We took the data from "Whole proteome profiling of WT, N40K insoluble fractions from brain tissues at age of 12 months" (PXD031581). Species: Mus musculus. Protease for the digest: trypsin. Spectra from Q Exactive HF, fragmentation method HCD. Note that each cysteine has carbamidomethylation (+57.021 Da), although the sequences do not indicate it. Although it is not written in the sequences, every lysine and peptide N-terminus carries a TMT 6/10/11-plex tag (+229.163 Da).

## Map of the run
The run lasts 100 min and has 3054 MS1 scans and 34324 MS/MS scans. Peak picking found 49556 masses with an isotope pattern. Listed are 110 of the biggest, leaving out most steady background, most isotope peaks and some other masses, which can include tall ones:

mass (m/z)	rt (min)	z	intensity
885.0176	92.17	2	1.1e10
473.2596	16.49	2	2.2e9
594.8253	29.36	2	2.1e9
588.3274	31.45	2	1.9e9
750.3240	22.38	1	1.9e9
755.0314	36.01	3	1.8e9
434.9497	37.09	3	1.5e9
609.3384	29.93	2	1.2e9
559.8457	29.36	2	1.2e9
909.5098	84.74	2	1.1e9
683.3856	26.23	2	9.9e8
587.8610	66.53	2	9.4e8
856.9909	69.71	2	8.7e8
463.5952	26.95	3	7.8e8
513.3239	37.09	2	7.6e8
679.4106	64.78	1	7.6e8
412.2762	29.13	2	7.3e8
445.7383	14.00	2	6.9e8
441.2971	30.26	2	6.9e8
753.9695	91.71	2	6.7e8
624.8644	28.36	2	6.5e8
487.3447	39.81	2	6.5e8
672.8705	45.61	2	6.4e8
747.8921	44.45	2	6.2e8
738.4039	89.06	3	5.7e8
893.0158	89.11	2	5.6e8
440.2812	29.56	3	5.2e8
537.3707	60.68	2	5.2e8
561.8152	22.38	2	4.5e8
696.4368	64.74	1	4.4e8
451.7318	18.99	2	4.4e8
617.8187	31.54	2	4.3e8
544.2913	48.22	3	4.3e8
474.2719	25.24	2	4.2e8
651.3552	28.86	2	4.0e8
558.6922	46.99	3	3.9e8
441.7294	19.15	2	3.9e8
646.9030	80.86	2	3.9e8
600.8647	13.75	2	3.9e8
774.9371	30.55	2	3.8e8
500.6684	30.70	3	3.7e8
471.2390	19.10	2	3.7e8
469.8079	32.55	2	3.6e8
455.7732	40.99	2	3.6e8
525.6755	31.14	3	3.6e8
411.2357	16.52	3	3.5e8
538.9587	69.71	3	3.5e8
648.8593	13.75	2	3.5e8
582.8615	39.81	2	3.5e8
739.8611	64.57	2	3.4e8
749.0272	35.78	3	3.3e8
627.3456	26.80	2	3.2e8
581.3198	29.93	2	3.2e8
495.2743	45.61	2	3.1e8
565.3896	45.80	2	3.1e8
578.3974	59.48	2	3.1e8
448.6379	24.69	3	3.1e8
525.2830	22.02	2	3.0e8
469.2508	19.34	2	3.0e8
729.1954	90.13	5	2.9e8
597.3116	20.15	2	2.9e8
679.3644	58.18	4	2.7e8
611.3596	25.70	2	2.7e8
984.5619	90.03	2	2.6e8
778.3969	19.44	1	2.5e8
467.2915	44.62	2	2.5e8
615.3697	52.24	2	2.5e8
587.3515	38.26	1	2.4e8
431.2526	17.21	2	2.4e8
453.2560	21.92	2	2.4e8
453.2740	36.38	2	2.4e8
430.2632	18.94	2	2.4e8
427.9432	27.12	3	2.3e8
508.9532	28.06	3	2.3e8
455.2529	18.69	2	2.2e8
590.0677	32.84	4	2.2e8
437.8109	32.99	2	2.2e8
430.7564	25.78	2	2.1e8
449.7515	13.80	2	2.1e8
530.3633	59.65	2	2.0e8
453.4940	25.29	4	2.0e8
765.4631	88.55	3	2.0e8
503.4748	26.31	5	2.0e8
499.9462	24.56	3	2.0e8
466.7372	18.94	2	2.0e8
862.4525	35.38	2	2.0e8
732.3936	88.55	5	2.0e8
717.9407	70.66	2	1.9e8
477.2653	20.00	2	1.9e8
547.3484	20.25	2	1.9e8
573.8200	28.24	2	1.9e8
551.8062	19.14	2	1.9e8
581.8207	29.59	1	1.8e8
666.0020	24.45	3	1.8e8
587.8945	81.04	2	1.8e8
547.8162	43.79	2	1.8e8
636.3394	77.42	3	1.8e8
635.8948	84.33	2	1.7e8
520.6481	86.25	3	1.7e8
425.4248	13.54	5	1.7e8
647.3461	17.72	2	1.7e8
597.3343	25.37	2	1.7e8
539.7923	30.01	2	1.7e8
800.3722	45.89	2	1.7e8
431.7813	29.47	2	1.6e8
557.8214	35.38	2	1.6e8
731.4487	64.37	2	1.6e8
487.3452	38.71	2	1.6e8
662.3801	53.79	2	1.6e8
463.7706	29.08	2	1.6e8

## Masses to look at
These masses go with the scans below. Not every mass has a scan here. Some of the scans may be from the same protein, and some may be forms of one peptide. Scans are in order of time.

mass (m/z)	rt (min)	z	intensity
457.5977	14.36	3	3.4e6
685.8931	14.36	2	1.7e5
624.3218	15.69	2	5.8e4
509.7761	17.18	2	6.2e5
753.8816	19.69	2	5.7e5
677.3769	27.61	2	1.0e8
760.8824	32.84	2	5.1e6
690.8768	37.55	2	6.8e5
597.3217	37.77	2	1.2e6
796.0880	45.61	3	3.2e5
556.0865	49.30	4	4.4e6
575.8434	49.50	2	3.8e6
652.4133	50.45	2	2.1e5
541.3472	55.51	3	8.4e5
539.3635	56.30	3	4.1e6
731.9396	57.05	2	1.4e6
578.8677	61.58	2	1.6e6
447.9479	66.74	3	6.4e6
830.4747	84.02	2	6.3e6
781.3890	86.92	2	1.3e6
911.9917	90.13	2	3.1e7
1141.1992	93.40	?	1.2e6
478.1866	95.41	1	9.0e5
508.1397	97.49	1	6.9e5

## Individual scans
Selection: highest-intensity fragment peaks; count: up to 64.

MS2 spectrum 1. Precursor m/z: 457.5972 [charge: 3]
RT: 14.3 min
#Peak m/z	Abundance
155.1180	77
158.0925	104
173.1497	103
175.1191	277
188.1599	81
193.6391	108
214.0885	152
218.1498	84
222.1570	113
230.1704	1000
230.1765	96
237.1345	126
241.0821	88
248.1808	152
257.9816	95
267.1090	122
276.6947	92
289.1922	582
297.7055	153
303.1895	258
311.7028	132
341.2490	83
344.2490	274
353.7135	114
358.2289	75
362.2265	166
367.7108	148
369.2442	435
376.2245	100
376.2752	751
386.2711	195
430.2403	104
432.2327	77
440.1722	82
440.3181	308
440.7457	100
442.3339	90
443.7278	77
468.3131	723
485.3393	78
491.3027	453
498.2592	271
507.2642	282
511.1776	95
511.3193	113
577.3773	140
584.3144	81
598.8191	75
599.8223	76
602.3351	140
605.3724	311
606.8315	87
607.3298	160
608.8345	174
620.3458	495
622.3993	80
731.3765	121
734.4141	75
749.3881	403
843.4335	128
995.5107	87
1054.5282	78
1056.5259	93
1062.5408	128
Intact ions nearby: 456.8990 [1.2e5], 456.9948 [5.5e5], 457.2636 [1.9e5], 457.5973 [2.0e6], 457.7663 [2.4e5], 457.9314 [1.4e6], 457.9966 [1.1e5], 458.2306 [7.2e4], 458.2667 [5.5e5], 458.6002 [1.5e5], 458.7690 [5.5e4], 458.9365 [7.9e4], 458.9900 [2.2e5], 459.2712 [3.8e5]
Top candidate: RVHEEDK, probability 99%
Ions assigned:
| m/z | ion |
|---|---|
| 230.1704 | whole tag |
| 376.2752 | y1 |
| 468.3131 | b2-17 |
| 620.3458 | y3 |
| 491.3027 | y2 |
| 749.3881 | y4 |
| 605.3724 | b3-17 |
| 498.2592 | b6(2+) |
| 303.1895 | b3-17(2+) |
| 386.2711 | b1 |
| 367.7108 | b4-17(2+) |
| 602.3351 | y3-18 |
| 311.7028 | b3(2+) |
| 237.1345 | VH internal |
| 267.1090 | HE internal |
| 731.3765 | y4-18 |
| 193.6391 | b1(2+) |
| 376.2245 | b4(2+) |
| 440.7457 | b5(2+) |
| 511.1776 | HEED internal |
| 995.5107 | b6 |
| 622.3993 | b3 |
| 485.3393 | b2 |
| 443.7278 | y5(2+) |
| 432.2327 | b5-17(2+) |
| 734.4141 | b4-17 |

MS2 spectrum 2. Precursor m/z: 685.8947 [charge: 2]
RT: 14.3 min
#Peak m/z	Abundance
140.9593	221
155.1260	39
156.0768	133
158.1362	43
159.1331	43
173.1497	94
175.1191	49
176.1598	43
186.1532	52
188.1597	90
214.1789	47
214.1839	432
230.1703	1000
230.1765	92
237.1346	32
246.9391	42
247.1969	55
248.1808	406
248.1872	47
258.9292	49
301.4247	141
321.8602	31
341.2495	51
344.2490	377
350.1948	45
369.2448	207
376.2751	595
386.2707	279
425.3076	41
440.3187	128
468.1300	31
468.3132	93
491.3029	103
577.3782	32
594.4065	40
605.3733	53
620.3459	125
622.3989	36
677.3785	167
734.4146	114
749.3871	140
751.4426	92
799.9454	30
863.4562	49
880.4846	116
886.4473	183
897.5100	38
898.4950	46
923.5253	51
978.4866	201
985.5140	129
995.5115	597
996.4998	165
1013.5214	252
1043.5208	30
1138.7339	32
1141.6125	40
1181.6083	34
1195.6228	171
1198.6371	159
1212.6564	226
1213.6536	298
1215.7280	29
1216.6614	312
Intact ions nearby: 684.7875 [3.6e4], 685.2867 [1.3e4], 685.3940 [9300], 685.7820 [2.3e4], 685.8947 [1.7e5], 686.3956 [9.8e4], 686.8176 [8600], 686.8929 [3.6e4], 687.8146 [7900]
Same neutral mass as scan 1, in a different charge state and at about the same time. Recurring here: scan 1's b1, b3, b6, y1, y2, y3 and y4.
Top candidate: RVHEEDK, probability 99%
Ions assigned:
| m/z | ion |
|---|---|
| 230.1703 | whole tag |
| 995.5115 | b6 |
| 376.2751 | y1 |
| 386.2707 | b1 |
| 978.4866 | b6-17 |
| 886.4473 | y5 |
| 677.3785 | prec-17(2+) |
| 749.3871 | y4 |
| 985.5140 | y6 |
| 620.3459 | y3 |
| 880.4846 | b5 |
| 734.4146 | b4-17 |
| 491.3029 | y2 |
| 468.3132 | b2-17 |
| 751.4426 | b4 |
| 605.3733 | b3-17 |
| 863.4562 | b5-17 |
| 594.4065 | a3 |
| 622.3989 | b3 |

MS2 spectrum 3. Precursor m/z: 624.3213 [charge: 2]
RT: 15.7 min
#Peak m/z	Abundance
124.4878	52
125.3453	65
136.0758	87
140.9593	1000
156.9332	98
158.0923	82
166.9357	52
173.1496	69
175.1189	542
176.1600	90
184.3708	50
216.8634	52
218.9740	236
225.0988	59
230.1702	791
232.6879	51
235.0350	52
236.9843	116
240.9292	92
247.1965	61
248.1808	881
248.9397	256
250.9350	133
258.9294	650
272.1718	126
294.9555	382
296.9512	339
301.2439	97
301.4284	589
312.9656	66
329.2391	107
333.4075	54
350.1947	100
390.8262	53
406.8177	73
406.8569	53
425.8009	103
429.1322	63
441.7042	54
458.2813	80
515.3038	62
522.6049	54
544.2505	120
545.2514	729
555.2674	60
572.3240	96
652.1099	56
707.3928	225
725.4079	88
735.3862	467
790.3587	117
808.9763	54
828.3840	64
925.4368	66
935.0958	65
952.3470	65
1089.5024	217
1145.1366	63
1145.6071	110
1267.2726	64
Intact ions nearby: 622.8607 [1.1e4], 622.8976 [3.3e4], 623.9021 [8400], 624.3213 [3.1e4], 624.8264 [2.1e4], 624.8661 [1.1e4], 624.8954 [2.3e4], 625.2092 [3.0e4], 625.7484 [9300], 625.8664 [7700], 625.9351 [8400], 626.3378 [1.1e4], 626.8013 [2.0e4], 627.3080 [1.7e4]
Top candidate: VEGGYHSNR, probability 98%
Ions assigned:
| m/z | ion |
|---|---|
| 230.1702 | whole tag |
| 175.1189 | y1 |
| 735.3862 | b5 |
| 707.3928 | a5 |
| 790.3587 | y7 |
| 329.2391 | b1 |
| 301.2439 | a1 |
| 572.3240 | b4 |
| 136.0758 | immonium Y |
| 158.0923 | y1-17 |
| 458.2813 | b2 |
| 515.3038 | b3 |

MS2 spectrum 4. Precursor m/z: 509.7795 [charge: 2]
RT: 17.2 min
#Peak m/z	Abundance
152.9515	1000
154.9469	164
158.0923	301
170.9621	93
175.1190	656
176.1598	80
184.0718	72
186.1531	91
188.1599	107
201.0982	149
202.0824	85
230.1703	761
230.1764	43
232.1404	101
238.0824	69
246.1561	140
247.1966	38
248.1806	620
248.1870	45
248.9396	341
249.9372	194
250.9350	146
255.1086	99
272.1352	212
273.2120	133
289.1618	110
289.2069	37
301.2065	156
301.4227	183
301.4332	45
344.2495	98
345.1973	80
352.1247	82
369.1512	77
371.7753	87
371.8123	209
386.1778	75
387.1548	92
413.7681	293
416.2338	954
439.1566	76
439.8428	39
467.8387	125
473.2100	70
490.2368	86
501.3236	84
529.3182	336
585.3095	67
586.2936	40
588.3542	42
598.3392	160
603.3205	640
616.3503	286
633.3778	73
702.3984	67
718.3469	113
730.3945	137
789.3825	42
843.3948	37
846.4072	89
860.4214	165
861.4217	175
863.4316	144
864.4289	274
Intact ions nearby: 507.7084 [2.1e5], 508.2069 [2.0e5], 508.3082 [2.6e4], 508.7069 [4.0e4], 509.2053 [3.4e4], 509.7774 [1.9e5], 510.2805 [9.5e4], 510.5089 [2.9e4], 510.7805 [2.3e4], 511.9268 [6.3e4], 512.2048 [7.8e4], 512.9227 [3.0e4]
Top candidate: ADLSNNR, probability 99%
Ions assigned:
| m/z | ion |
|---|---|
| 416.2338 | b2 |
| 230.1703 | whole tag |
| 175.1190 | y1 |
| 603.3205 | y5 |
| 529.3182 | b3 |
| 158.0923 | y1-17 |
| 616.3503 | b4 |
| 272.1352 | y2-17 |
| 598.3392 | b4-18 |
| 301.2065 | b1 |
| 730.3945 | b5 |
| 273.2120 | a1 |
| 718.3469 | y6 |
| 289.1618 | y2 |
| 490.2368 | y4 |
| 501.3236 | a3 |
| 386.1778 | y3-17 |
| 473.2100 | y4-17 |
| 585.3095 | y5-18 |
| 702.3984 | a5 |
| 588.3542 | a4 |
| 586.2936 | y5-17 |

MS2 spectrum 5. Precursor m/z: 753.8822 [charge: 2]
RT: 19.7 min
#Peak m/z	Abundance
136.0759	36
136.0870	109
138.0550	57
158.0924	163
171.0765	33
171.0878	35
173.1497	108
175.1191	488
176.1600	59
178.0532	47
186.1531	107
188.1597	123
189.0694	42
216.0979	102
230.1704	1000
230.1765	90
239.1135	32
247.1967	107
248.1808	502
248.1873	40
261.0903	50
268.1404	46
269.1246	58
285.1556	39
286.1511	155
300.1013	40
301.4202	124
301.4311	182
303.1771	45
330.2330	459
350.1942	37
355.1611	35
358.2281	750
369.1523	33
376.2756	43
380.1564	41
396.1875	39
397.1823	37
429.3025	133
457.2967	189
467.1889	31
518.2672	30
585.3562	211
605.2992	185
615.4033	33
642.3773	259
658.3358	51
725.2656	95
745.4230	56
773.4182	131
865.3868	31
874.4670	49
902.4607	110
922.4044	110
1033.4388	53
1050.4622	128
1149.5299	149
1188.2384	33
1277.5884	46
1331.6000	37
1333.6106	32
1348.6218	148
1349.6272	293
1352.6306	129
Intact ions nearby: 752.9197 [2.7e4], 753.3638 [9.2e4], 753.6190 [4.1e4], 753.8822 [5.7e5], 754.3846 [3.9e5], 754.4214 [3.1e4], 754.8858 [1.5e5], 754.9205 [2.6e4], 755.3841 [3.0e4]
Top candidate: QVQGMQ[Deamidated]SSQQR, probability 99%
Ions assigned:
| m/z | ion |
|---|---|
| 230.1704 | whole tag |
| 358.2281 | b1 |
| 175.1191 | y1 |
| 330.2330 | a1 |
| 642.3773 | b4 |
| 585.3562 | b3 |
| 457.2967 | b2 |
| 605.2992 | y5 |
| 158.0924 | y1-17 |
| 286.1511 | y2-17 |
| 1149.5299 | y10 |
| 429.3025 | a2 |
| 773.4182 | b5 |
| 1050.4622 | y9 |
| 922.4044 | y8 |
| 902.4607 | b6 |
| 216.0979 | SQ internal |
| 745.4230 | a5 |
| 1033.4388 | y9-17 |
| 261.0903 | MQ[Deamidated] internal |
| 874.4670 | a6 |
| 303.1771 | y2 |
| 189.0694 | GM internal |
| 285.1556 | VQG internal |
| 865.3868 | y7 |
| 518.2672 | y4 |

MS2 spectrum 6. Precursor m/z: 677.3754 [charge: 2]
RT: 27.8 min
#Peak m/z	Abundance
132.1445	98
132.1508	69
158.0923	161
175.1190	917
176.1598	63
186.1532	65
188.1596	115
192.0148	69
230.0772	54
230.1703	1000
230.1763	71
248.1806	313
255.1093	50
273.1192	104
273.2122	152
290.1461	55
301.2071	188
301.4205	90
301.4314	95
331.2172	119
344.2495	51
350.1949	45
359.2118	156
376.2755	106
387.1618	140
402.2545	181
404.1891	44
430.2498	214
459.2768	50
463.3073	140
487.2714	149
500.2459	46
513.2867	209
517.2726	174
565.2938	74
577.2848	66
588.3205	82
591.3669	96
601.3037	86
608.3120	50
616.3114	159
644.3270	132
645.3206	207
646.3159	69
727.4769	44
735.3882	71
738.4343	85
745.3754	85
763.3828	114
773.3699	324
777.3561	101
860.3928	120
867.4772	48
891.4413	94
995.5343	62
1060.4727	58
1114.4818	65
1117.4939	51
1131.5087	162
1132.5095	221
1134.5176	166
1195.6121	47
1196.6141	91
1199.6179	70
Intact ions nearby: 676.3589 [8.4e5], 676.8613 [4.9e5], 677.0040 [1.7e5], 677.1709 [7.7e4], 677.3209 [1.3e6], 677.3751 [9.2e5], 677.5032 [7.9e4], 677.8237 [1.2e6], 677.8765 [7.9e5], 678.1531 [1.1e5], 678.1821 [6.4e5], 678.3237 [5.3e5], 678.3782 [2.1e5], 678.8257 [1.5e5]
Top candidate: EQEFQSK, probability 99%
Ions assigned:
| m/z | ion |
|---|---|
| 230.1703 | whole tag |
| 616.3114 | b3 |
| 359.2118 | b1 |
| 487.2714 | b2 |
| 463.3073 | y2 |
| 331.2172 | a1 |
| 763.3828 | b4 |
| 376.2755 | y1 |
| 591.3669 | y3 |
| 891.4413 | b5 |
| 745.3754 | b4-18 |
| 738.4343 | y4 |
| 588.3205 | a3 |
| 735.3882 | a4 |
| 995.5343 | y6 |
| 459.2768 | a2 |
| 867.4772 | y5 |

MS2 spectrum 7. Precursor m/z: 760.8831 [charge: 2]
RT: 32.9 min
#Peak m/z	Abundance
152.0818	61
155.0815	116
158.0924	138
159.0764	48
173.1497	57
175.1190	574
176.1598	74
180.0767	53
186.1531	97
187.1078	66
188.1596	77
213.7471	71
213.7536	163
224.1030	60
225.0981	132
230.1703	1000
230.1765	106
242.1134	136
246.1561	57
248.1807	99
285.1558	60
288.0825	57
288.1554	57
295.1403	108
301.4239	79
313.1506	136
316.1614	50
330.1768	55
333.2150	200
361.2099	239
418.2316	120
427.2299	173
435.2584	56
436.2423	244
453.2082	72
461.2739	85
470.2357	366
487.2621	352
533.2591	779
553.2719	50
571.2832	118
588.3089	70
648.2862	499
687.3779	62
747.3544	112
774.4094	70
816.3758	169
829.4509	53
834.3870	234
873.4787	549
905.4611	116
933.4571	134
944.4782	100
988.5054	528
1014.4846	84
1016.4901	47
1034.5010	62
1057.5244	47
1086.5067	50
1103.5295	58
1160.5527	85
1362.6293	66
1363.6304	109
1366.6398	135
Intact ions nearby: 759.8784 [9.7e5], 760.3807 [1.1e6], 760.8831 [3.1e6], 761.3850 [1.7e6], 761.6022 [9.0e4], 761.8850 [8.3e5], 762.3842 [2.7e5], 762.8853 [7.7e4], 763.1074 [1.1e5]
Top candidate: MGN[Deamidated]DVSVTPGSAR, probability 99%
Ions assigned:
| m/z | ion |
|---|---|
| 230.1703 | whole tag |
| 533.2591 | b3 |
| 175.1190 | y1 |
| 873.4787 | y9 |
| 988.5054 | y10 |
| 648.2862 | b4 |
| 470.2357 | y5-17 |
| 487.2621 | y5 |
| 361.2099 | b1 |
| 834.3870 | b6 |
| 333.2150 | a1 |
| 816.3758 | b6-18 |
| 158.0924 | y1-17 |
| 313.1506 | PGSA internal |
| 242.1134 | PGS internal |
| 933.4571 | b7 |
| 418.2316 | b2 |
| 571.2832 | y6-17 |
| 155.0815 | PG internal |
| 905.4611 | a7 |
| 747.3544 | b5 |
| 1160.5527 | y12 |
| 774.4094 | y8 |
| 588.3089 | y6 |
| 187.1078 | VS internal |
| 1034.5010 | b8 |
| 687.3779 | y7 |
| 224.1030 | PGS-18 internal |
| 1103.5295 | y11 |
| 246.1561 | y2 |
| 288.1554 | SVT internal |
| 288.0825 | GN[Deamidated]D internal |
| 1086.5067 | y11-17 |
| 316.1614 | y3-17 |
| 159.0764 | SA internal |
| 1016.4901 | b8-18 |

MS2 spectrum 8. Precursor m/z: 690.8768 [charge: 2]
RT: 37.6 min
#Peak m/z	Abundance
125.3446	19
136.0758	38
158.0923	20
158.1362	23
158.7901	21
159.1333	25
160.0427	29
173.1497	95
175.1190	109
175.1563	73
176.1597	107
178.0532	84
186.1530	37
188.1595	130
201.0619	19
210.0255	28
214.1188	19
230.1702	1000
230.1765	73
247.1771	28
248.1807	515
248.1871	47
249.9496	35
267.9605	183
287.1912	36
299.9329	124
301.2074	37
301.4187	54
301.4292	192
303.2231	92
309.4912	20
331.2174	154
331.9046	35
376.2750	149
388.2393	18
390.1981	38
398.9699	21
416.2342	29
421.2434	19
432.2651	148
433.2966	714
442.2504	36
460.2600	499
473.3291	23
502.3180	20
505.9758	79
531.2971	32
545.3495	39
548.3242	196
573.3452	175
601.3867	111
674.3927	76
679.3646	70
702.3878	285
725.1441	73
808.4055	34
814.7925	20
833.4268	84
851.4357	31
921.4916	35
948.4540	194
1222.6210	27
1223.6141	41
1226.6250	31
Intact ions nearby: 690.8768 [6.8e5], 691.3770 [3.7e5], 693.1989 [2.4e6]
Top candidate: TEIEMDGK, probability 99%
Ions assigned:
| m/z | ion |
|---|---|
| 230.1702 | whole tag |
| 433.2966 | y2 |
| 460.2600 | b2 |
| 702.3878 | b4 |
| 548.3242 | y3 |
| 948.4540 | b6 |
| 573.3452 | b3 |
| 331.2174 | b1 |
| 376.2750 | y1 |
| 432.2651 | a2 |
| 303.2231 | a1 |
| 833.4268 | b5 |
| 674.3927 | a4 |
| 679.3646 | y4 |
| 545.3495 | a3 |
| 442.2504 | b2-18 |
| 921.4916 | y6 |
| 808.4055 | y5 |
| 531.2971 | y3-17 |

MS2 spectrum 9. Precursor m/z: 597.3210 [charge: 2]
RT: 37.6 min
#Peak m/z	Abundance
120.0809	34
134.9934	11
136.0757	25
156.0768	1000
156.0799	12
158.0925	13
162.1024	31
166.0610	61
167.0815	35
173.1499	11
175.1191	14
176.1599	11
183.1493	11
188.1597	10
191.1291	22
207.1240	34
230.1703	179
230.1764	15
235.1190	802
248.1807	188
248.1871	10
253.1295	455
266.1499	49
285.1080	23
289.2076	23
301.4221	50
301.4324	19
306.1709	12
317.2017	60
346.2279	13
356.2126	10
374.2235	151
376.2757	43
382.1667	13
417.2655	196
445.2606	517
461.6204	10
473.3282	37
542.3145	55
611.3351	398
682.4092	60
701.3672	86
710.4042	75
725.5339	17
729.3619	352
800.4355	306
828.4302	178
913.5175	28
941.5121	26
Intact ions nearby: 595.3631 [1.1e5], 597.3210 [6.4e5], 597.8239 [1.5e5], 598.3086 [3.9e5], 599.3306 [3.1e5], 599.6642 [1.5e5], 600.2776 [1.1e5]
Top candidate: no confident match

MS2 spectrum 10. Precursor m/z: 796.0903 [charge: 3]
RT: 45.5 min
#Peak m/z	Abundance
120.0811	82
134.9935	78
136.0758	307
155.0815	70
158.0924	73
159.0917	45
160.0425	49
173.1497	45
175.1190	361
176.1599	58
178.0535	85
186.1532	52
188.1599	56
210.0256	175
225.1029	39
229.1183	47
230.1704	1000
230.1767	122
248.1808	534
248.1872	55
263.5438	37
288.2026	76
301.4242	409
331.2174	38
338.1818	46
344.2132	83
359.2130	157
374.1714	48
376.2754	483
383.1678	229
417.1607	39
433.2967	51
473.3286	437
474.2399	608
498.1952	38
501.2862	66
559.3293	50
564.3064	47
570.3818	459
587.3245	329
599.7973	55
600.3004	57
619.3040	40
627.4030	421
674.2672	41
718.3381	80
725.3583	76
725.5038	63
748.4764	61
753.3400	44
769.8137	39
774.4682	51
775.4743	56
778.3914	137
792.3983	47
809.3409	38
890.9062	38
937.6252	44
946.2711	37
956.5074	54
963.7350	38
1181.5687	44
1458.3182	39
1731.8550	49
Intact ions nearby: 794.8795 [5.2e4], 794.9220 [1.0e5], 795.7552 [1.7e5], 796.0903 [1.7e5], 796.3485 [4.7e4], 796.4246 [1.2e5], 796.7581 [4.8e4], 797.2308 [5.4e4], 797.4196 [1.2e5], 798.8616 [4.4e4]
Top candidate: EDIPRDQDTPSQFGPPK at M+1, probability 99%
Ions assigned:
| m/z | ion |
|---|---|
| 230.1704 | whole tag |
| 474.2399 | b2 |
| 376.2754 | y1 |
| 570.3818 | y3 |
| 473.3286 | y2 |
| 627.4030 | y4 |
| 587.3245 | b3 |
| 359.2130 | b1 |
| 120.0811 | immonium F |
| 600.3004 | b8(2+) iso1 |
| 775.4743 | y5 iso1 |
| 599.7973 | b8(2+) |
| 956.5074 | y15(2+) |
| 774.4682 | y5 |
| 559.3293 | a3 |
| 1181.5687 | b8-17 |
| 331.2174 | a1 |

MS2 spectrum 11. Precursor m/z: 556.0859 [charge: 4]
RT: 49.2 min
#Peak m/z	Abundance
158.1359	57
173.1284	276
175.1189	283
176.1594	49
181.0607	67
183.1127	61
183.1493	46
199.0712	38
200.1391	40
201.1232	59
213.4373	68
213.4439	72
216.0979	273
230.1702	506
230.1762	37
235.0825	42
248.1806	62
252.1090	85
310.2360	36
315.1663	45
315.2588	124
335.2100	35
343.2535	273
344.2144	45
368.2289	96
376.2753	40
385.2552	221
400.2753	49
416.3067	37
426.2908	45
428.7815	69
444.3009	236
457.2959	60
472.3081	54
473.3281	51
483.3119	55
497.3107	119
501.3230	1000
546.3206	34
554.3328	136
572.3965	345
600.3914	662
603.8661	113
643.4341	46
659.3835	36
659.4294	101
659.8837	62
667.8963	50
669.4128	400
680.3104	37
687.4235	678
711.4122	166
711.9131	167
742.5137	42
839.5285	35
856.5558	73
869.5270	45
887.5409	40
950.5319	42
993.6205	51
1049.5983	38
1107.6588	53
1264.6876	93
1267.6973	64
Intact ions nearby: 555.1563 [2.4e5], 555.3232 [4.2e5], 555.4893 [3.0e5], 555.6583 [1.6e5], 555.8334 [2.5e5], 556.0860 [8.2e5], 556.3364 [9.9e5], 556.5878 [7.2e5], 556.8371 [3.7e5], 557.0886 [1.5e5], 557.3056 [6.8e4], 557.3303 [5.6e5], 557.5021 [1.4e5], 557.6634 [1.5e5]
Top candidate: LTGVSISQVNHNKPLR, probability 99%
Ions assigned:
| m/z | ion |
|---|---|
| 501.3230 | b3 |
| 687.4235 | b5 |
| 600.3914 | b4 |
| 230.1702 | whole tag |
| 669.4128 | b5-18 |
| 572.3965 | a4 |
| 175.1189 | y1 |
| 173.1284 | SI-28 internal |
| 343.2535 | b1 |
| 216.0979 | SQ internal |
| 444.3009 | b2 |
| 385.2552 | y3 |
| 711.9131 | y10(2+) iso1 |
| 711.4122 | y10(2+) |
| 554.3328 | y7(2+) |
| 315.2588 | a1 |
| 497.3107 | y6(2+) |
| 603.8661 | y8(2+) |
| 659.4294 | a5 |
| 368.2289 | y3-17 |
| 252.1090 | NH internal |
| 856.5558 | y5 |
| 428.7815 | y5(2+) |
| 183.1127 | SI-18 internal |
| 201.1232 | SI internal |
| 483.3119 | b3-18 |
| 472.3081 | NK internal |
| 1107.6588 | y7 |
| 473.3281 | a3 |
| 993.6205 | y6 |
| 667.8963 | y9(2+) |
| 315.1663 | SQV internal |
| 426.2908 | b2-18 |
| 869.5270 | b7-18 |
| 742.5137 | y4 |
| 887.5409 | b7 |
| 416.3067 | a2 |
| 659.3835 | y9-17(2+) |
| 839.5285 | y5-17 |

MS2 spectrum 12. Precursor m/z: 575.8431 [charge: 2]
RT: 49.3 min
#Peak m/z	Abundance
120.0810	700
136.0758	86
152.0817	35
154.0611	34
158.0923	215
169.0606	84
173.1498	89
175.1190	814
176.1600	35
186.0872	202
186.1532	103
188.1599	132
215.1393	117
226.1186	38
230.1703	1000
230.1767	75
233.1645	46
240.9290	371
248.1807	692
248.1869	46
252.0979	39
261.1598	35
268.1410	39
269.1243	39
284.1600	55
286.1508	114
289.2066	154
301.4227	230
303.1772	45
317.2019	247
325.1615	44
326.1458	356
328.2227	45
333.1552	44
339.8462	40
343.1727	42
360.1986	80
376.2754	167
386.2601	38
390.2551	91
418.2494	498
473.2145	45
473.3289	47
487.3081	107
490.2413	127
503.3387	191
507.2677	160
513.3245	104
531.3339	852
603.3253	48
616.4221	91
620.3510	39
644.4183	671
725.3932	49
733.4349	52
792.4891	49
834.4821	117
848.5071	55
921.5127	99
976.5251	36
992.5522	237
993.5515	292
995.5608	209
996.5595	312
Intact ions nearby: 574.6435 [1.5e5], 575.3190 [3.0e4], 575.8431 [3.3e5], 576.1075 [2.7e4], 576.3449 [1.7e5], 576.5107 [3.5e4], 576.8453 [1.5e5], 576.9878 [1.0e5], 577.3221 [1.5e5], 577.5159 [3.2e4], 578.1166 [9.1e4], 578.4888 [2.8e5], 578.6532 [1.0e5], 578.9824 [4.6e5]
Top candidate: STLLFGQR, probability 99%
Ions assigned:
| m/z | ion |
|---|---|
| 230.1703 | whole tag |
| 531.3339 | b3 |
| 175.1190 | y1 |
| 120.0810 | immonium F |
| 644.4183 | b4 |
| 418.2494 | b2 |
| 317.2019 | b1 |
| 158.0923 | y1-17 |
| 186.0872 | GQ internal |
| 503.3387 | a3 |
| 507.2677 | y4 |
| 289.2066 | a1 |
| 490.2413 | y4-17 |
| 215.1393 | TL internal |
| 834.4821 | y7 |
| 286.1508 | y2-17 |
| 513.3245 | b3-18 |
| 616.4221 | a4 |
| 390.2551 | a2 |
| 360.1986 | y3 |
| 848.5071 | b6 |
| 733.4349 | y6 |
| 603.3253 | y5-17 |
| 233.1645 | LF-28 internal |
| 303.1772 | y2 |
| 328.2227 | TLL internal |
| 333.1552 | FGQ internal |
| 343.1727 | y3-17 |
| 620.3510 | y5 |
| 261.1598 | LF internal |

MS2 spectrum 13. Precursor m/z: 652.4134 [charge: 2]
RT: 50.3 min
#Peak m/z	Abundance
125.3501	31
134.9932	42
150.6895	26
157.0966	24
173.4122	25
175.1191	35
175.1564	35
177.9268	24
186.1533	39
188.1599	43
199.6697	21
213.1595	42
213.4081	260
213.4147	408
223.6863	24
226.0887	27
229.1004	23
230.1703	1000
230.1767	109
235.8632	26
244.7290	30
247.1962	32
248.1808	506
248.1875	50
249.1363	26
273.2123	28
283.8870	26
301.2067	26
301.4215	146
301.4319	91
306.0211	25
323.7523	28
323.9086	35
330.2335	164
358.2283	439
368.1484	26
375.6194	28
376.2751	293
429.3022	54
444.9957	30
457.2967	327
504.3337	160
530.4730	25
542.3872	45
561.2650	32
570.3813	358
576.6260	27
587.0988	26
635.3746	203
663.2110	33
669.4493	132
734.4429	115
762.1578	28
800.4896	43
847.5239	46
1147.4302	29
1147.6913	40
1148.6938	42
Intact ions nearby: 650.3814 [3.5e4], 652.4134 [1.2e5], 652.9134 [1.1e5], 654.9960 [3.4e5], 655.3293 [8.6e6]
Top candidate: QVLVMQK, probability 99%
Ions assigned:
| m/z | ion |
|---|---|
| 230.1703 | whole tag |
| 358.2283 | b1 |
| 570.3813 | b3 |
| 457.2967 | b2 |
| 376.2751 | y1 |
| 635.3746 | y3 |
| 330.2335 | a1 |
| 504.3337 | y2 |
| 669.4493 | b4 |
| 734.4429 | y4 |
| 429.3022 | a2 |
| 847.5239 | y5 |
| 542.3872 | a3 |
| 800.4896 | b5 |

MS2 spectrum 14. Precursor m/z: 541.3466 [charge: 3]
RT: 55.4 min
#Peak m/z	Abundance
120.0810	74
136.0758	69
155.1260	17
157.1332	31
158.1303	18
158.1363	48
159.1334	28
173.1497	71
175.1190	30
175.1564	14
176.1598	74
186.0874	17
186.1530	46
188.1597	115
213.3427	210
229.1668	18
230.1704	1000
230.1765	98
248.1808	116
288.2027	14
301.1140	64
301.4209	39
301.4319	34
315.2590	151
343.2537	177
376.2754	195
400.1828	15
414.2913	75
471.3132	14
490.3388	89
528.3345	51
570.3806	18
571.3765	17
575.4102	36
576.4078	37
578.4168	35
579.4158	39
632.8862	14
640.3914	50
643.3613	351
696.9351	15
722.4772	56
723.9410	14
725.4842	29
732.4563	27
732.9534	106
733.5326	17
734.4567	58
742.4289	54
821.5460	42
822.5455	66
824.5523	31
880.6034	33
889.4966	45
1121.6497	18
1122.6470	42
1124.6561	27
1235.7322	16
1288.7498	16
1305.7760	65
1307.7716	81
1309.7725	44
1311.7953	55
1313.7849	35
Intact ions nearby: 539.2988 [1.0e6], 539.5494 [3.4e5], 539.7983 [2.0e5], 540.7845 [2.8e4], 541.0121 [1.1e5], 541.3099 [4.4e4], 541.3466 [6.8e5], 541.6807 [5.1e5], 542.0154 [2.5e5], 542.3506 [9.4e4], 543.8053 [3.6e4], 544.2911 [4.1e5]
Top candidate: IANDVFKK, probability 99%
Ions assigned:
| m/z | ion |
|---|---|
| 230.1704 | whole tag |
| 643.3613 | b4 |
| 376.2754 | y1 |
| 343.2537 | b1 |
| 315.2590 | a1 |
| 490.3388 | y4(2+) |
| 414.2913 | b2 |
| 120.0810 | immonium F |
| 301.1140 | AND internal |
| 742.4289 | b5 |
| 528.3345 | b3 |
| 640.3914 | y7(2+) |
| 889.4966 | b6 |
| 880.6034 | y3 |
| 733.5326 | y2 |
| 400.1828 | ANDV internal |

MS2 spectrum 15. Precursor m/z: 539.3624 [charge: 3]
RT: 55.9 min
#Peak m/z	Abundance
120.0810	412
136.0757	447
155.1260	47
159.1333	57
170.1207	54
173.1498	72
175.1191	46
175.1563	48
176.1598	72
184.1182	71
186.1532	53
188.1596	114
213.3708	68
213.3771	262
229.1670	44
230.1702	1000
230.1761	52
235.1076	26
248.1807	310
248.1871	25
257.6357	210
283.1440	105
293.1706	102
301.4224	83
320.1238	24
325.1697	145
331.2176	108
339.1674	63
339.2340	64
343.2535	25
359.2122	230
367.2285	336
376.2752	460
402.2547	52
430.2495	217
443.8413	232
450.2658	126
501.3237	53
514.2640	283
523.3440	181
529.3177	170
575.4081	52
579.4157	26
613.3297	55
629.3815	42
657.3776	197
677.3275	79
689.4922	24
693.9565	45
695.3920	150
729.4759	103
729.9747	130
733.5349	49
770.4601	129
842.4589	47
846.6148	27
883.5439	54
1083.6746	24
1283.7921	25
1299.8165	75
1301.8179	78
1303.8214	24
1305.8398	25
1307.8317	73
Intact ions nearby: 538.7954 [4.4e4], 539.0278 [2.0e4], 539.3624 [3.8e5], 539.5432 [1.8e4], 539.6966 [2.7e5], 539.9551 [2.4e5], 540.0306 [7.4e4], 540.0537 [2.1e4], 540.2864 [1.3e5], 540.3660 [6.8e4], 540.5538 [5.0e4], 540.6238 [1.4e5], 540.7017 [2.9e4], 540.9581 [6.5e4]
Top candidate: EAVQLLKK, probability 99%
Ions assigned:
| m/z | ion |
|---|---|
| 230.1702 | whole tag |
| 376.2752 | y1 |
| 359.2122 | b1 |
| 430.2495 | b2 |
| 657.3776 | b4 |
| 529.3177 | b3 |
| 770.4601 | b5 |
| 331.2176 | a1 |
| 883.5439 | b6 |
| 501.3237 | a3 |
| 402.2547 | a2 |
| 733.5349 | y2 |
| 629.3815 | a4 |
| 846.6148 | y3 |

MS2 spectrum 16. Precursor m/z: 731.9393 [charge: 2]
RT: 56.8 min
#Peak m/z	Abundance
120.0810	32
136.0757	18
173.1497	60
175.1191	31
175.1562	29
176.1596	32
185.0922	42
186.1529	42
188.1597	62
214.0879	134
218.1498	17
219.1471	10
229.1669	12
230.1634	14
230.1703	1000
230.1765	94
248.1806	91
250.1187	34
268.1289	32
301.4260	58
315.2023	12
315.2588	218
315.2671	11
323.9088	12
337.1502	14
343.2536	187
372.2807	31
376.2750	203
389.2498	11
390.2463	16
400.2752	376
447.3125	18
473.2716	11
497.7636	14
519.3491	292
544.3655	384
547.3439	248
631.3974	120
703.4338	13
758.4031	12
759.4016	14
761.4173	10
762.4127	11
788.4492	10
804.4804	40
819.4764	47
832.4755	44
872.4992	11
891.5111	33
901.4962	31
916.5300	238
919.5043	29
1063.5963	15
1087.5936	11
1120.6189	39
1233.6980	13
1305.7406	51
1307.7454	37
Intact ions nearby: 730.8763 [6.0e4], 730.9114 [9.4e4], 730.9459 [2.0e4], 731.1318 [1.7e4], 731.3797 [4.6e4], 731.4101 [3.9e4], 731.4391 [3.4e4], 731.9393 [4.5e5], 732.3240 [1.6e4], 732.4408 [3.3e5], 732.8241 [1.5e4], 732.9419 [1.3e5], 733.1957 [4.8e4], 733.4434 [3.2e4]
Top candidate: IGFPSTSPAK, probability 99%
Ions assigned:
| m/z | ion |
|---|---|
| 230.1703 | whole tag |
| 544.3655 | y3 |
| 400.2752 | b2 |
| 519.3491 | a3 |
| 547.3439 | b3 |
| 916.5300 | y7 |
| 315.2588 | a1 |
| 376.2750 | y1 |
| 343.2536 | b1 |
| 631.3974 | y4 |
| 819.4764 | y6 |
| 832.4755 | b6 |
| 185.0922 | PS internal |
| 804.4804 | a6 |
| 1120.6189 | y9 |
| 891.5111 | a7 |
| 120.0810 | immonium F |
| 901.4962 | b7-18 |
| 372.2807 | a2 |
| 919.5043 | b7 |
| 447.3125 | y2 |
| 1063.5963 | y8 |
| 1087.5936 | b9 |

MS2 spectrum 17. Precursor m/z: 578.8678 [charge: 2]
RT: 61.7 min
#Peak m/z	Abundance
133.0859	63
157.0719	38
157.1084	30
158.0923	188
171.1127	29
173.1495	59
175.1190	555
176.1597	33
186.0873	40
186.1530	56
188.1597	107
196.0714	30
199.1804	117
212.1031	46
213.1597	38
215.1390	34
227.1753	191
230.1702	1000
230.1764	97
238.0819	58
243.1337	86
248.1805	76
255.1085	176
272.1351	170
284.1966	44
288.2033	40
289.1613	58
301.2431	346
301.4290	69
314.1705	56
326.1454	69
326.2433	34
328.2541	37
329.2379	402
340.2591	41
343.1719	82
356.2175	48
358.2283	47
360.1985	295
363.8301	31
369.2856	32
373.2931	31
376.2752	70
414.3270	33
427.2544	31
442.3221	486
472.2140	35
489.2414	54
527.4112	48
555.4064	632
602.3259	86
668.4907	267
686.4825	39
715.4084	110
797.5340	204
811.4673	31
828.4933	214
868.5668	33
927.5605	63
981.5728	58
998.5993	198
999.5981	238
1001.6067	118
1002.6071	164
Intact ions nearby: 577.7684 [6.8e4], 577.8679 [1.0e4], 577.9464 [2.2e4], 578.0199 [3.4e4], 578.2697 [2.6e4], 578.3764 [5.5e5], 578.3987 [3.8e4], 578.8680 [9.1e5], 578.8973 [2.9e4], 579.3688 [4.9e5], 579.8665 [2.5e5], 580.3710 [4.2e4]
Top candidate: VLLLEANR, probability 99%
Ions assigned:
| m/z | ion |
|---|---|
| 230.1702 | whole tag |
| 555.4064 | b3 |
| 175.1190 | y1 |
| 442.3221 | b2 |
| 329.2379 | b1 |
| 301.2431 | a1 |
| 360.1985 | y3 |
| 668.4907 | b4 |
| 828.4933 | y7 |
| 797.5340 | b5 |
| 227.1753 | LL internal |
| 158.0923 | y1-17 |
| 272.1351 | y2-17 |
| 199.1804 | LL-28 internal |
| 715.4084 | y6 |
| 243.1337 | LE internal |
| 602.3259 | y5 |
| 343.1719 | y3-17 |
| 289.1613 | y2 |
| 314.1705 | LEA internal |
| 489.2414 | y4 |
| 527.4112 | a3 |
| 356.2175 | LLE internal |
| 340.2591 | LLL internal |
| 186.0873 | AN internal |
| 472.2140 | y4-17 |
| 215.1390 | LE-28 internal |
| 868.5668 | b6 |
| 414.3270 | a2 |
| 811.4673 | y7-17 |
| 427.2544 | LLEA internal |
| 157.1084 | y1-18 |

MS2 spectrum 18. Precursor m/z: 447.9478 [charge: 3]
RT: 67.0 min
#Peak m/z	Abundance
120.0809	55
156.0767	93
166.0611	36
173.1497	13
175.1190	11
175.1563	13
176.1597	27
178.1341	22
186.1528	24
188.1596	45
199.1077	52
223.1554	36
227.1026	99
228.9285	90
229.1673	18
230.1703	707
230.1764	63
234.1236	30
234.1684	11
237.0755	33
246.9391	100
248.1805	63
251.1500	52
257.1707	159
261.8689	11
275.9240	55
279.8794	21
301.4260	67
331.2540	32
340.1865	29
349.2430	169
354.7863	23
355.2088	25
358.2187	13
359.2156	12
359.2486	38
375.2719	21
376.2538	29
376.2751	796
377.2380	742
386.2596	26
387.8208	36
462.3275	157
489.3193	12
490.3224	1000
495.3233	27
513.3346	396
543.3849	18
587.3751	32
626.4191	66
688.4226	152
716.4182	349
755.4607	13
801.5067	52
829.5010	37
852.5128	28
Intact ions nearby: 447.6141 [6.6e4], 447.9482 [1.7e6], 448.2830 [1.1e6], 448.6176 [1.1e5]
Top candidate: FLPELHK, probability 99%
Ions assigned:
| m/z | ion |
|---|---|
| 490.3224 | b2 |
| 376.2751 | y1 |
| 377.2380 | b1 |
| 230.1703 | whole tag |
| 513.3346 | y2 |
| 716.4182 | b4 |
| 349.2430 | a1 |
| 257.1707 | y2(2+) |
| 462.3275 | a2 |
| 688.4226 | a4 |
| 227.1026 | PE internal |
| 626.4191 | y3 |
| 120.0809 | immonium F |
| 199.1077 | PE-28 internal |
| 251.1500 | LH internal |
| 801.5067 | a5 |
| 359.2486 | y1-17 |
| 829.5010 | b5 |
| 223.1554 | LH-28 internal |
| 587.3751 | b3 |
| 340.1865 | LPE internal |
| 852.5128 | y5 |
| 495.3233 | y2-18 |
| 755.4607 | y4 |

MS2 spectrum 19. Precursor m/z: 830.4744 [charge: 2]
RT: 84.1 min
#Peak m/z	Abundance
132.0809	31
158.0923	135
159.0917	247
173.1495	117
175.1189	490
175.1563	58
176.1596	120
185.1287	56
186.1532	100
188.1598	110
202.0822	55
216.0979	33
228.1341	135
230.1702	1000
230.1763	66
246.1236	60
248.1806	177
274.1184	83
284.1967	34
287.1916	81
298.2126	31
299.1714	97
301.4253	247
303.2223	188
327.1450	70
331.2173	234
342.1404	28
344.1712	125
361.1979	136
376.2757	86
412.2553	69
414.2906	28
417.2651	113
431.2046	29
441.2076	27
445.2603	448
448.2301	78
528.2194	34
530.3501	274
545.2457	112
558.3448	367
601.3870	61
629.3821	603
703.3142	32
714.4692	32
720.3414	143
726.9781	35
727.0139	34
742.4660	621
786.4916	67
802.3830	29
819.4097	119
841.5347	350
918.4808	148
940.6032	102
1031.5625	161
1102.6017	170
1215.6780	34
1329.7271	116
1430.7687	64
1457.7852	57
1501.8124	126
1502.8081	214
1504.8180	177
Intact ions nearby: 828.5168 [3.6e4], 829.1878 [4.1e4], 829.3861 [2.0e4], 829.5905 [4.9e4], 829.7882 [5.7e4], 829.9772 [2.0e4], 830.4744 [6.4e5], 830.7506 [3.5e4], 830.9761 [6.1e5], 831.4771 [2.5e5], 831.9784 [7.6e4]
Top candidate: TNLALVVGTNSWR, probability 99%
Ions assigned:
| m/z | ion |
|---|---|
| 230.1702 | whole tag |
| 742.4660 | b5 |
| 629.3821 | b4 |
| 175.1189 | y1 |
| 445.2603 | b2 |
| 558.3448 | b3 |
| 841.5347 | b6 |
| 530.3501 | a3 |
| 159.0917 | immonium W |
| 331.2173 | b1 |
| 303.2223 | a1 |
| 1102.6017 | y10 |
| 1031.5625 | y9 |
| 918.4808 | y8 |
| 720.3414 | y6 |
| 361.1979 | y2 |
| 158.0923 | y1-17 |
| 228.1341 | NL internal |
| 344.1712 | y2-17 |
| 819.4097 | y7 |
| 1329.7271 | y12 |
| 417.2651 | a2 |
| 545.2457 | y4-17 |
| 940.6032 | b7 |
| 299.1714 | NLA internal |
| 274.1184 | SW internal |
| 448.2301 | y3 |
| 412.2553 | NLAL internal |
| 601.3870 | a4 |
| 246.1236 | SW-28 internal |
| 185.1287 | LA internal |
| 202.0822 | NS internal |
| 284.1967 | ALV internal |
| 1215.6780 | y11 |
| 216.0979 | TN internal |
| 703.3142 | y6-17 |
| 714.4692 | a5 |
| 298.2126 | LAL internal |
| 802.3830 | y7-17 |
| 431.2046 | y3-17 |

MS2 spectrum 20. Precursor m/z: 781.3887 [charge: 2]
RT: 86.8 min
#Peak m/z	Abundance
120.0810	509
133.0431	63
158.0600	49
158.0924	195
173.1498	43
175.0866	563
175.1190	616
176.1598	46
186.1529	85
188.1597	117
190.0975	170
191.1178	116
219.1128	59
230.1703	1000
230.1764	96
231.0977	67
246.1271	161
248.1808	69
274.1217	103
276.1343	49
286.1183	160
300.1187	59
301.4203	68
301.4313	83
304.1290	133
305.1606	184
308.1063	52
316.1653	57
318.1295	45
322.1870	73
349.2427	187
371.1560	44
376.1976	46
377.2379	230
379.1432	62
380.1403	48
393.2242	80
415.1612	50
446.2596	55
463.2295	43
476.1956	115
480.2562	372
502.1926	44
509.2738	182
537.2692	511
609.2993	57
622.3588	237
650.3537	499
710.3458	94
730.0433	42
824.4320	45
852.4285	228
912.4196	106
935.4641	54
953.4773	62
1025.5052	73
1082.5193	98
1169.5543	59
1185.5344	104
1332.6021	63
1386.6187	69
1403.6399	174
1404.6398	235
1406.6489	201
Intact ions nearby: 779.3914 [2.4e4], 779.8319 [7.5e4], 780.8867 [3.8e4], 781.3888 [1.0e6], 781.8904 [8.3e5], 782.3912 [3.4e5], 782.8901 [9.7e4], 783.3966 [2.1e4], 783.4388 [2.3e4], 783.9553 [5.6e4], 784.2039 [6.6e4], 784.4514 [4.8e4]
Top candidate: FCIW[Oxidation]TESAFR, probability 90%
Ions assigned:
| m/z | ion |
|---|---|
| 230.1703 | whole tag |
| 175.1190 | y1 |
| 537.2692 | b2 |
| 120.0810 | immonium F |
| 650.3537 | b3 |
| 480.2562 | y4 |
| 622.3588 | a3 |
| 377.2379 | b1 |
| 852.4285 | b4 |
| 158.0924 | y1-17 |
| 349.2427 | a1 |
| 305.1606 | y2-17 |
| 509.2738 | a2 |
| 246.1271 | CI-28 internal |
| 286.1183 | W[Oxidation]T-18 internal |
| 304.1290 | W[Oxidation]T internal |
| 191.1178 | AF-28 internal |
| 476.1956 | CIW[Oxidation] internal |
| 912.4196 | y7 |
| 1185.5344 | y9 |
| 274.1217 | CI internal |
| 1082.5193 | b6 |
| 710.3458 | y6 |
| 393.2242 | y3 |
| 1025.5052 | y8 |
| 322.1870 | y2 |
| 231.0977 | TE internal |
| 133.0431 | immonium C(cam) |
| 953.4773 | b5 |
| 219.1128 | AF internal |
| 1169.5543 | b7 |
| 300.1187 | TES-18 internal |
| 316.1653 | IW[Oxidation] internal |
| 609.2993 | y5 |
| 935.4641 | b5-18 |
| 276.1343 | W[Oxidation]T-28 internal |
| 376.1976 | y3-17 |
| 318.1295 | TES internal |
| 824.4320 | a4 |
| 463.2295 | y4-17 |

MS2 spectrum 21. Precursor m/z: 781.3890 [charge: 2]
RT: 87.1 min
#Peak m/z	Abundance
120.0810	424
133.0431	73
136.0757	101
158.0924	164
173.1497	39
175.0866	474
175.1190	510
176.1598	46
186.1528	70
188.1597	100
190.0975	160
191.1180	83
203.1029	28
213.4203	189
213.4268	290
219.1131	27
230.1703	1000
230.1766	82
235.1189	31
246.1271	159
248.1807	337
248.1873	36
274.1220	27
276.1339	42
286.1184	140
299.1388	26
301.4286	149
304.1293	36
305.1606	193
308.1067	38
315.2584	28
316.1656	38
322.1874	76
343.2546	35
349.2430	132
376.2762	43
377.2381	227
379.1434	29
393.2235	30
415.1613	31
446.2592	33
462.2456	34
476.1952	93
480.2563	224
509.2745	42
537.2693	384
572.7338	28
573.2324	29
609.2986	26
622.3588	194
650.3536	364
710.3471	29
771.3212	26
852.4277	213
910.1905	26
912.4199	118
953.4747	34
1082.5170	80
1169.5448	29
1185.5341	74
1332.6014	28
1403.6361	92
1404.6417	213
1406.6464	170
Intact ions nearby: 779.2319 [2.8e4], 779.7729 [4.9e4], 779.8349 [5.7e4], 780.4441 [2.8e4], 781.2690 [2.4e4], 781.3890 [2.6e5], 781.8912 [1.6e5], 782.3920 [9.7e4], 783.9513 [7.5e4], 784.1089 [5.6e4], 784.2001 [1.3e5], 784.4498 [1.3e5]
Same precursor as scan 20 and at about the same time. The peaks in common include scan 20's y1, y2, y3, y4, y5, y6, y7 and y9.
Top candidate: FCIW[Oxidation]TESAFR, probability 90%
Ions assigned:
| m/z | ion |
|---|---|
| 230.1703 | whole tag |
| 175.1190 | y1 |
| 120.0810 | immonium F |
| 537.2693 | b2 |
| 650.3536 | b3 |
| 377.2381 | b1 |
| 480.2563 | y4 |
| 852.4277 | b4 |
| 622.3588 | a3 |
| 305.1606 | y2-17 |
| 158.0924 | y1-17 |
| 246.1271 | CI-28 internal |
| 286.1184 | W[Oxidation]T-18 internal |
| 349.2430 | a1 |
| 912.4199 | y7 |
| 476.1952 | CIW[Oxidation] internal |
| 191.1180 | AF-28 internal |
| 1082.5170 | b6 |
| 322.1874 | y2 |
| 1185.5341 | y9 |
| 133.0431 | immonium C(cam) |
| 276.1339 | W[Oxidation]T-28 internal |
| 509.2745 | a2 |
| 316.1656 | IW[Oxidation] internal |
| 304.1293 | W[Oxidation]T internal |
| 953.4747 | b5 |
| 462.2456 | y4-18 |
| 393.2235 | y3 |
| 1169.5448 | b7 |
| 710.3471 | y6 |
| 219.1131 | AF internal |
| 274.1220 | CI internal |
| 609.2986 | y5 |

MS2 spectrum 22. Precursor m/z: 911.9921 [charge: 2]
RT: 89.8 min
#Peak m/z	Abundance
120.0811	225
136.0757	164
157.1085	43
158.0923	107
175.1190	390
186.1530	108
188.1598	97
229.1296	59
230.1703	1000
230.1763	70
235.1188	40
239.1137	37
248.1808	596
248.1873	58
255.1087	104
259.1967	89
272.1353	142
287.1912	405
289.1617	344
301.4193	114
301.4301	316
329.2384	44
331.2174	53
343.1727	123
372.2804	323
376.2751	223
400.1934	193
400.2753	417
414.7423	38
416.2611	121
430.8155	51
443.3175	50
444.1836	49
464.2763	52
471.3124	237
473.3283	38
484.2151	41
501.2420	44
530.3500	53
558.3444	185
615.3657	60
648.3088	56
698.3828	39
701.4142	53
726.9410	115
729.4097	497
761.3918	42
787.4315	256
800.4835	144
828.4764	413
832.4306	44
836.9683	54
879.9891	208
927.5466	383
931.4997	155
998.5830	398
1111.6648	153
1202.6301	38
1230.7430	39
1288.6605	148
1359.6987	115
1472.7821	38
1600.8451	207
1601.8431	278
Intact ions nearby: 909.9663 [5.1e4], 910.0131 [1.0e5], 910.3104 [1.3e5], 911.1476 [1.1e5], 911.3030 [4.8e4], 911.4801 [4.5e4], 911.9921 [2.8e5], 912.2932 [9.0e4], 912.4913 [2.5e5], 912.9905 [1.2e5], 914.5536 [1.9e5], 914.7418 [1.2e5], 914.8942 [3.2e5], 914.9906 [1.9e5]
Top candidate: GLASGNVVALFM[Oxidation]ENR, probability 99%
Ions assigned:
| m/z | ion |
|---|---|
| 230.1703 | whole tag |
| 729.4097 | b6 |
| 400.2753 | b2 |
| 828.4764 | b7 |
| 287.1912 | b1 |
| 998.5830 | b9 |
| 175.1190 | y1 |
| 927.5466 | b8 |
| 289.1617 | y2 |
| 372.2804 | a2 |
| 471.3124 | b3 |
| 120.0811 | immonium F |
| 879.9891 | prec-64(2+) |
| 400.1934 | y3-18 |
| 558.3444 | b4 |
| 931.4997 | y8-64 |
| 1111.6648 | b10 |
| 1288.6605 | y12-64 |
| 800.4835 | a7 |
| 272.1353 | y2-17 |
| 1359.6987 | y13-64 |
| 158.0923 | y1-17 |
| 259.1967 | a1 |
| 615.3657 | b5 |
| 648.3088 | y5-64 |
| 701.4142 | a6 |
| 530.3500 | a4 |
| 443.3175 | a3 |
| 832.4306 | y7-64 |
| 501.2420 | y4-64 |
| 157.1085 | y1-18 |
| 761.3918 | y6-64 |
| 1472.7821 | y14-64 |

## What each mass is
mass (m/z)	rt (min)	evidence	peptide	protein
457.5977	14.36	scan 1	RVHEEDK	Itih5
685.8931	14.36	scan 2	RVHEEDK	Itih5
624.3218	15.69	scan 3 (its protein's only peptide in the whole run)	VEGGYHSNR	Fbxo10 (rests on one peptide)
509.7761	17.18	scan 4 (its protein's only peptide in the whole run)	ADLSNNR	Gusb (rests on one peptide)
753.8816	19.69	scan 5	QVQGMQ[Deamidated]SSQQR	Atp6v1g2
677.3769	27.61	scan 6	EQEFQSK	Atp6v1g2
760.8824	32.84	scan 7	MGN[Deamidated]DVSVTPGSAR	Itih5
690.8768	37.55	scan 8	TEIEMDGK	Slc8a1
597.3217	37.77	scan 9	unlabelled	-
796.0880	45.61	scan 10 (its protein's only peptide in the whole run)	EDIPRDQDTPSQFGPPK at M+1	Tubgcp5 (rests on one peptide)
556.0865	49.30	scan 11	LTGVSISQVNHNKPLR	Flot1
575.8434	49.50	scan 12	STLLFGQR	Kif5b
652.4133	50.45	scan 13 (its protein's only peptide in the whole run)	QVLVMQK	Ripor2 (rests on one peptide)
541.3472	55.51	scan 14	IANDVFKK	Slc27a4
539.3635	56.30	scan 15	EAVQLLKK	Rpl4
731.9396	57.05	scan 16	IGFPSTSPAK	Clip2
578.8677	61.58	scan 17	VLLLEANR	Clip2
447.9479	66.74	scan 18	FLPELHK	Slc27a4
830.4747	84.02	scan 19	TNLALVVGTNSWR	Slc8a1
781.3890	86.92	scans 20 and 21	FCIW[Oxidation]TESAFR	Rpl4
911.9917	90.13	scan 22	GLASGNVVALFM[Oxidation]ENR	Slc27a4
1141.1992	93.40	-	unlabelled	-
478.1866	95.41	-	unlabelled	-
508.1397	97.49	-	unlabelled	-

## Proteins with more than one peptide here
- Scans 1, 2 and 7: 2 peptides of Inter-alpha-trypsin inhibitor heavy chain H5 (Itih5, Q8BJD1). These scans cover residues 460-466 and 552-564 of its 952 residues.
- Scans 5 and 6: 2 peptides of V-type proton ATPase subunit G 2 (Atp6v1g2, Q9WTT4). These scans cover residues 52-58 and 80-90 of its 118 residues.
- Scans 8 and 19: 2 peptides of Sodium/calcium exchanger 1 (Slc8a1, P70414). These scans cover residues 284-291 and 730-742 of its 970 residues.
- Scans 14, 18 and 22: 3 peptides of Long-chain fatty acid transport protein 4 (Slc27a4, Q91VE0). These scans cover residues 122-136, 473-480 and 584-590 of its 643 residues.
- Scans 15, 20 and 21: 2 peptides of Large ribosomal subunit protein uL4 (Rpl4, Q9D8E6). These scans cover residues 166-173 and 249-258 of its 419 residues.
- Scans 16 and 17: 2 peptides of CAP-Gly domain-containing linker protein 2 (Clip2, Q9Z0H8). These scans cover residues 289-298 and 915-922 of its 1047 residues.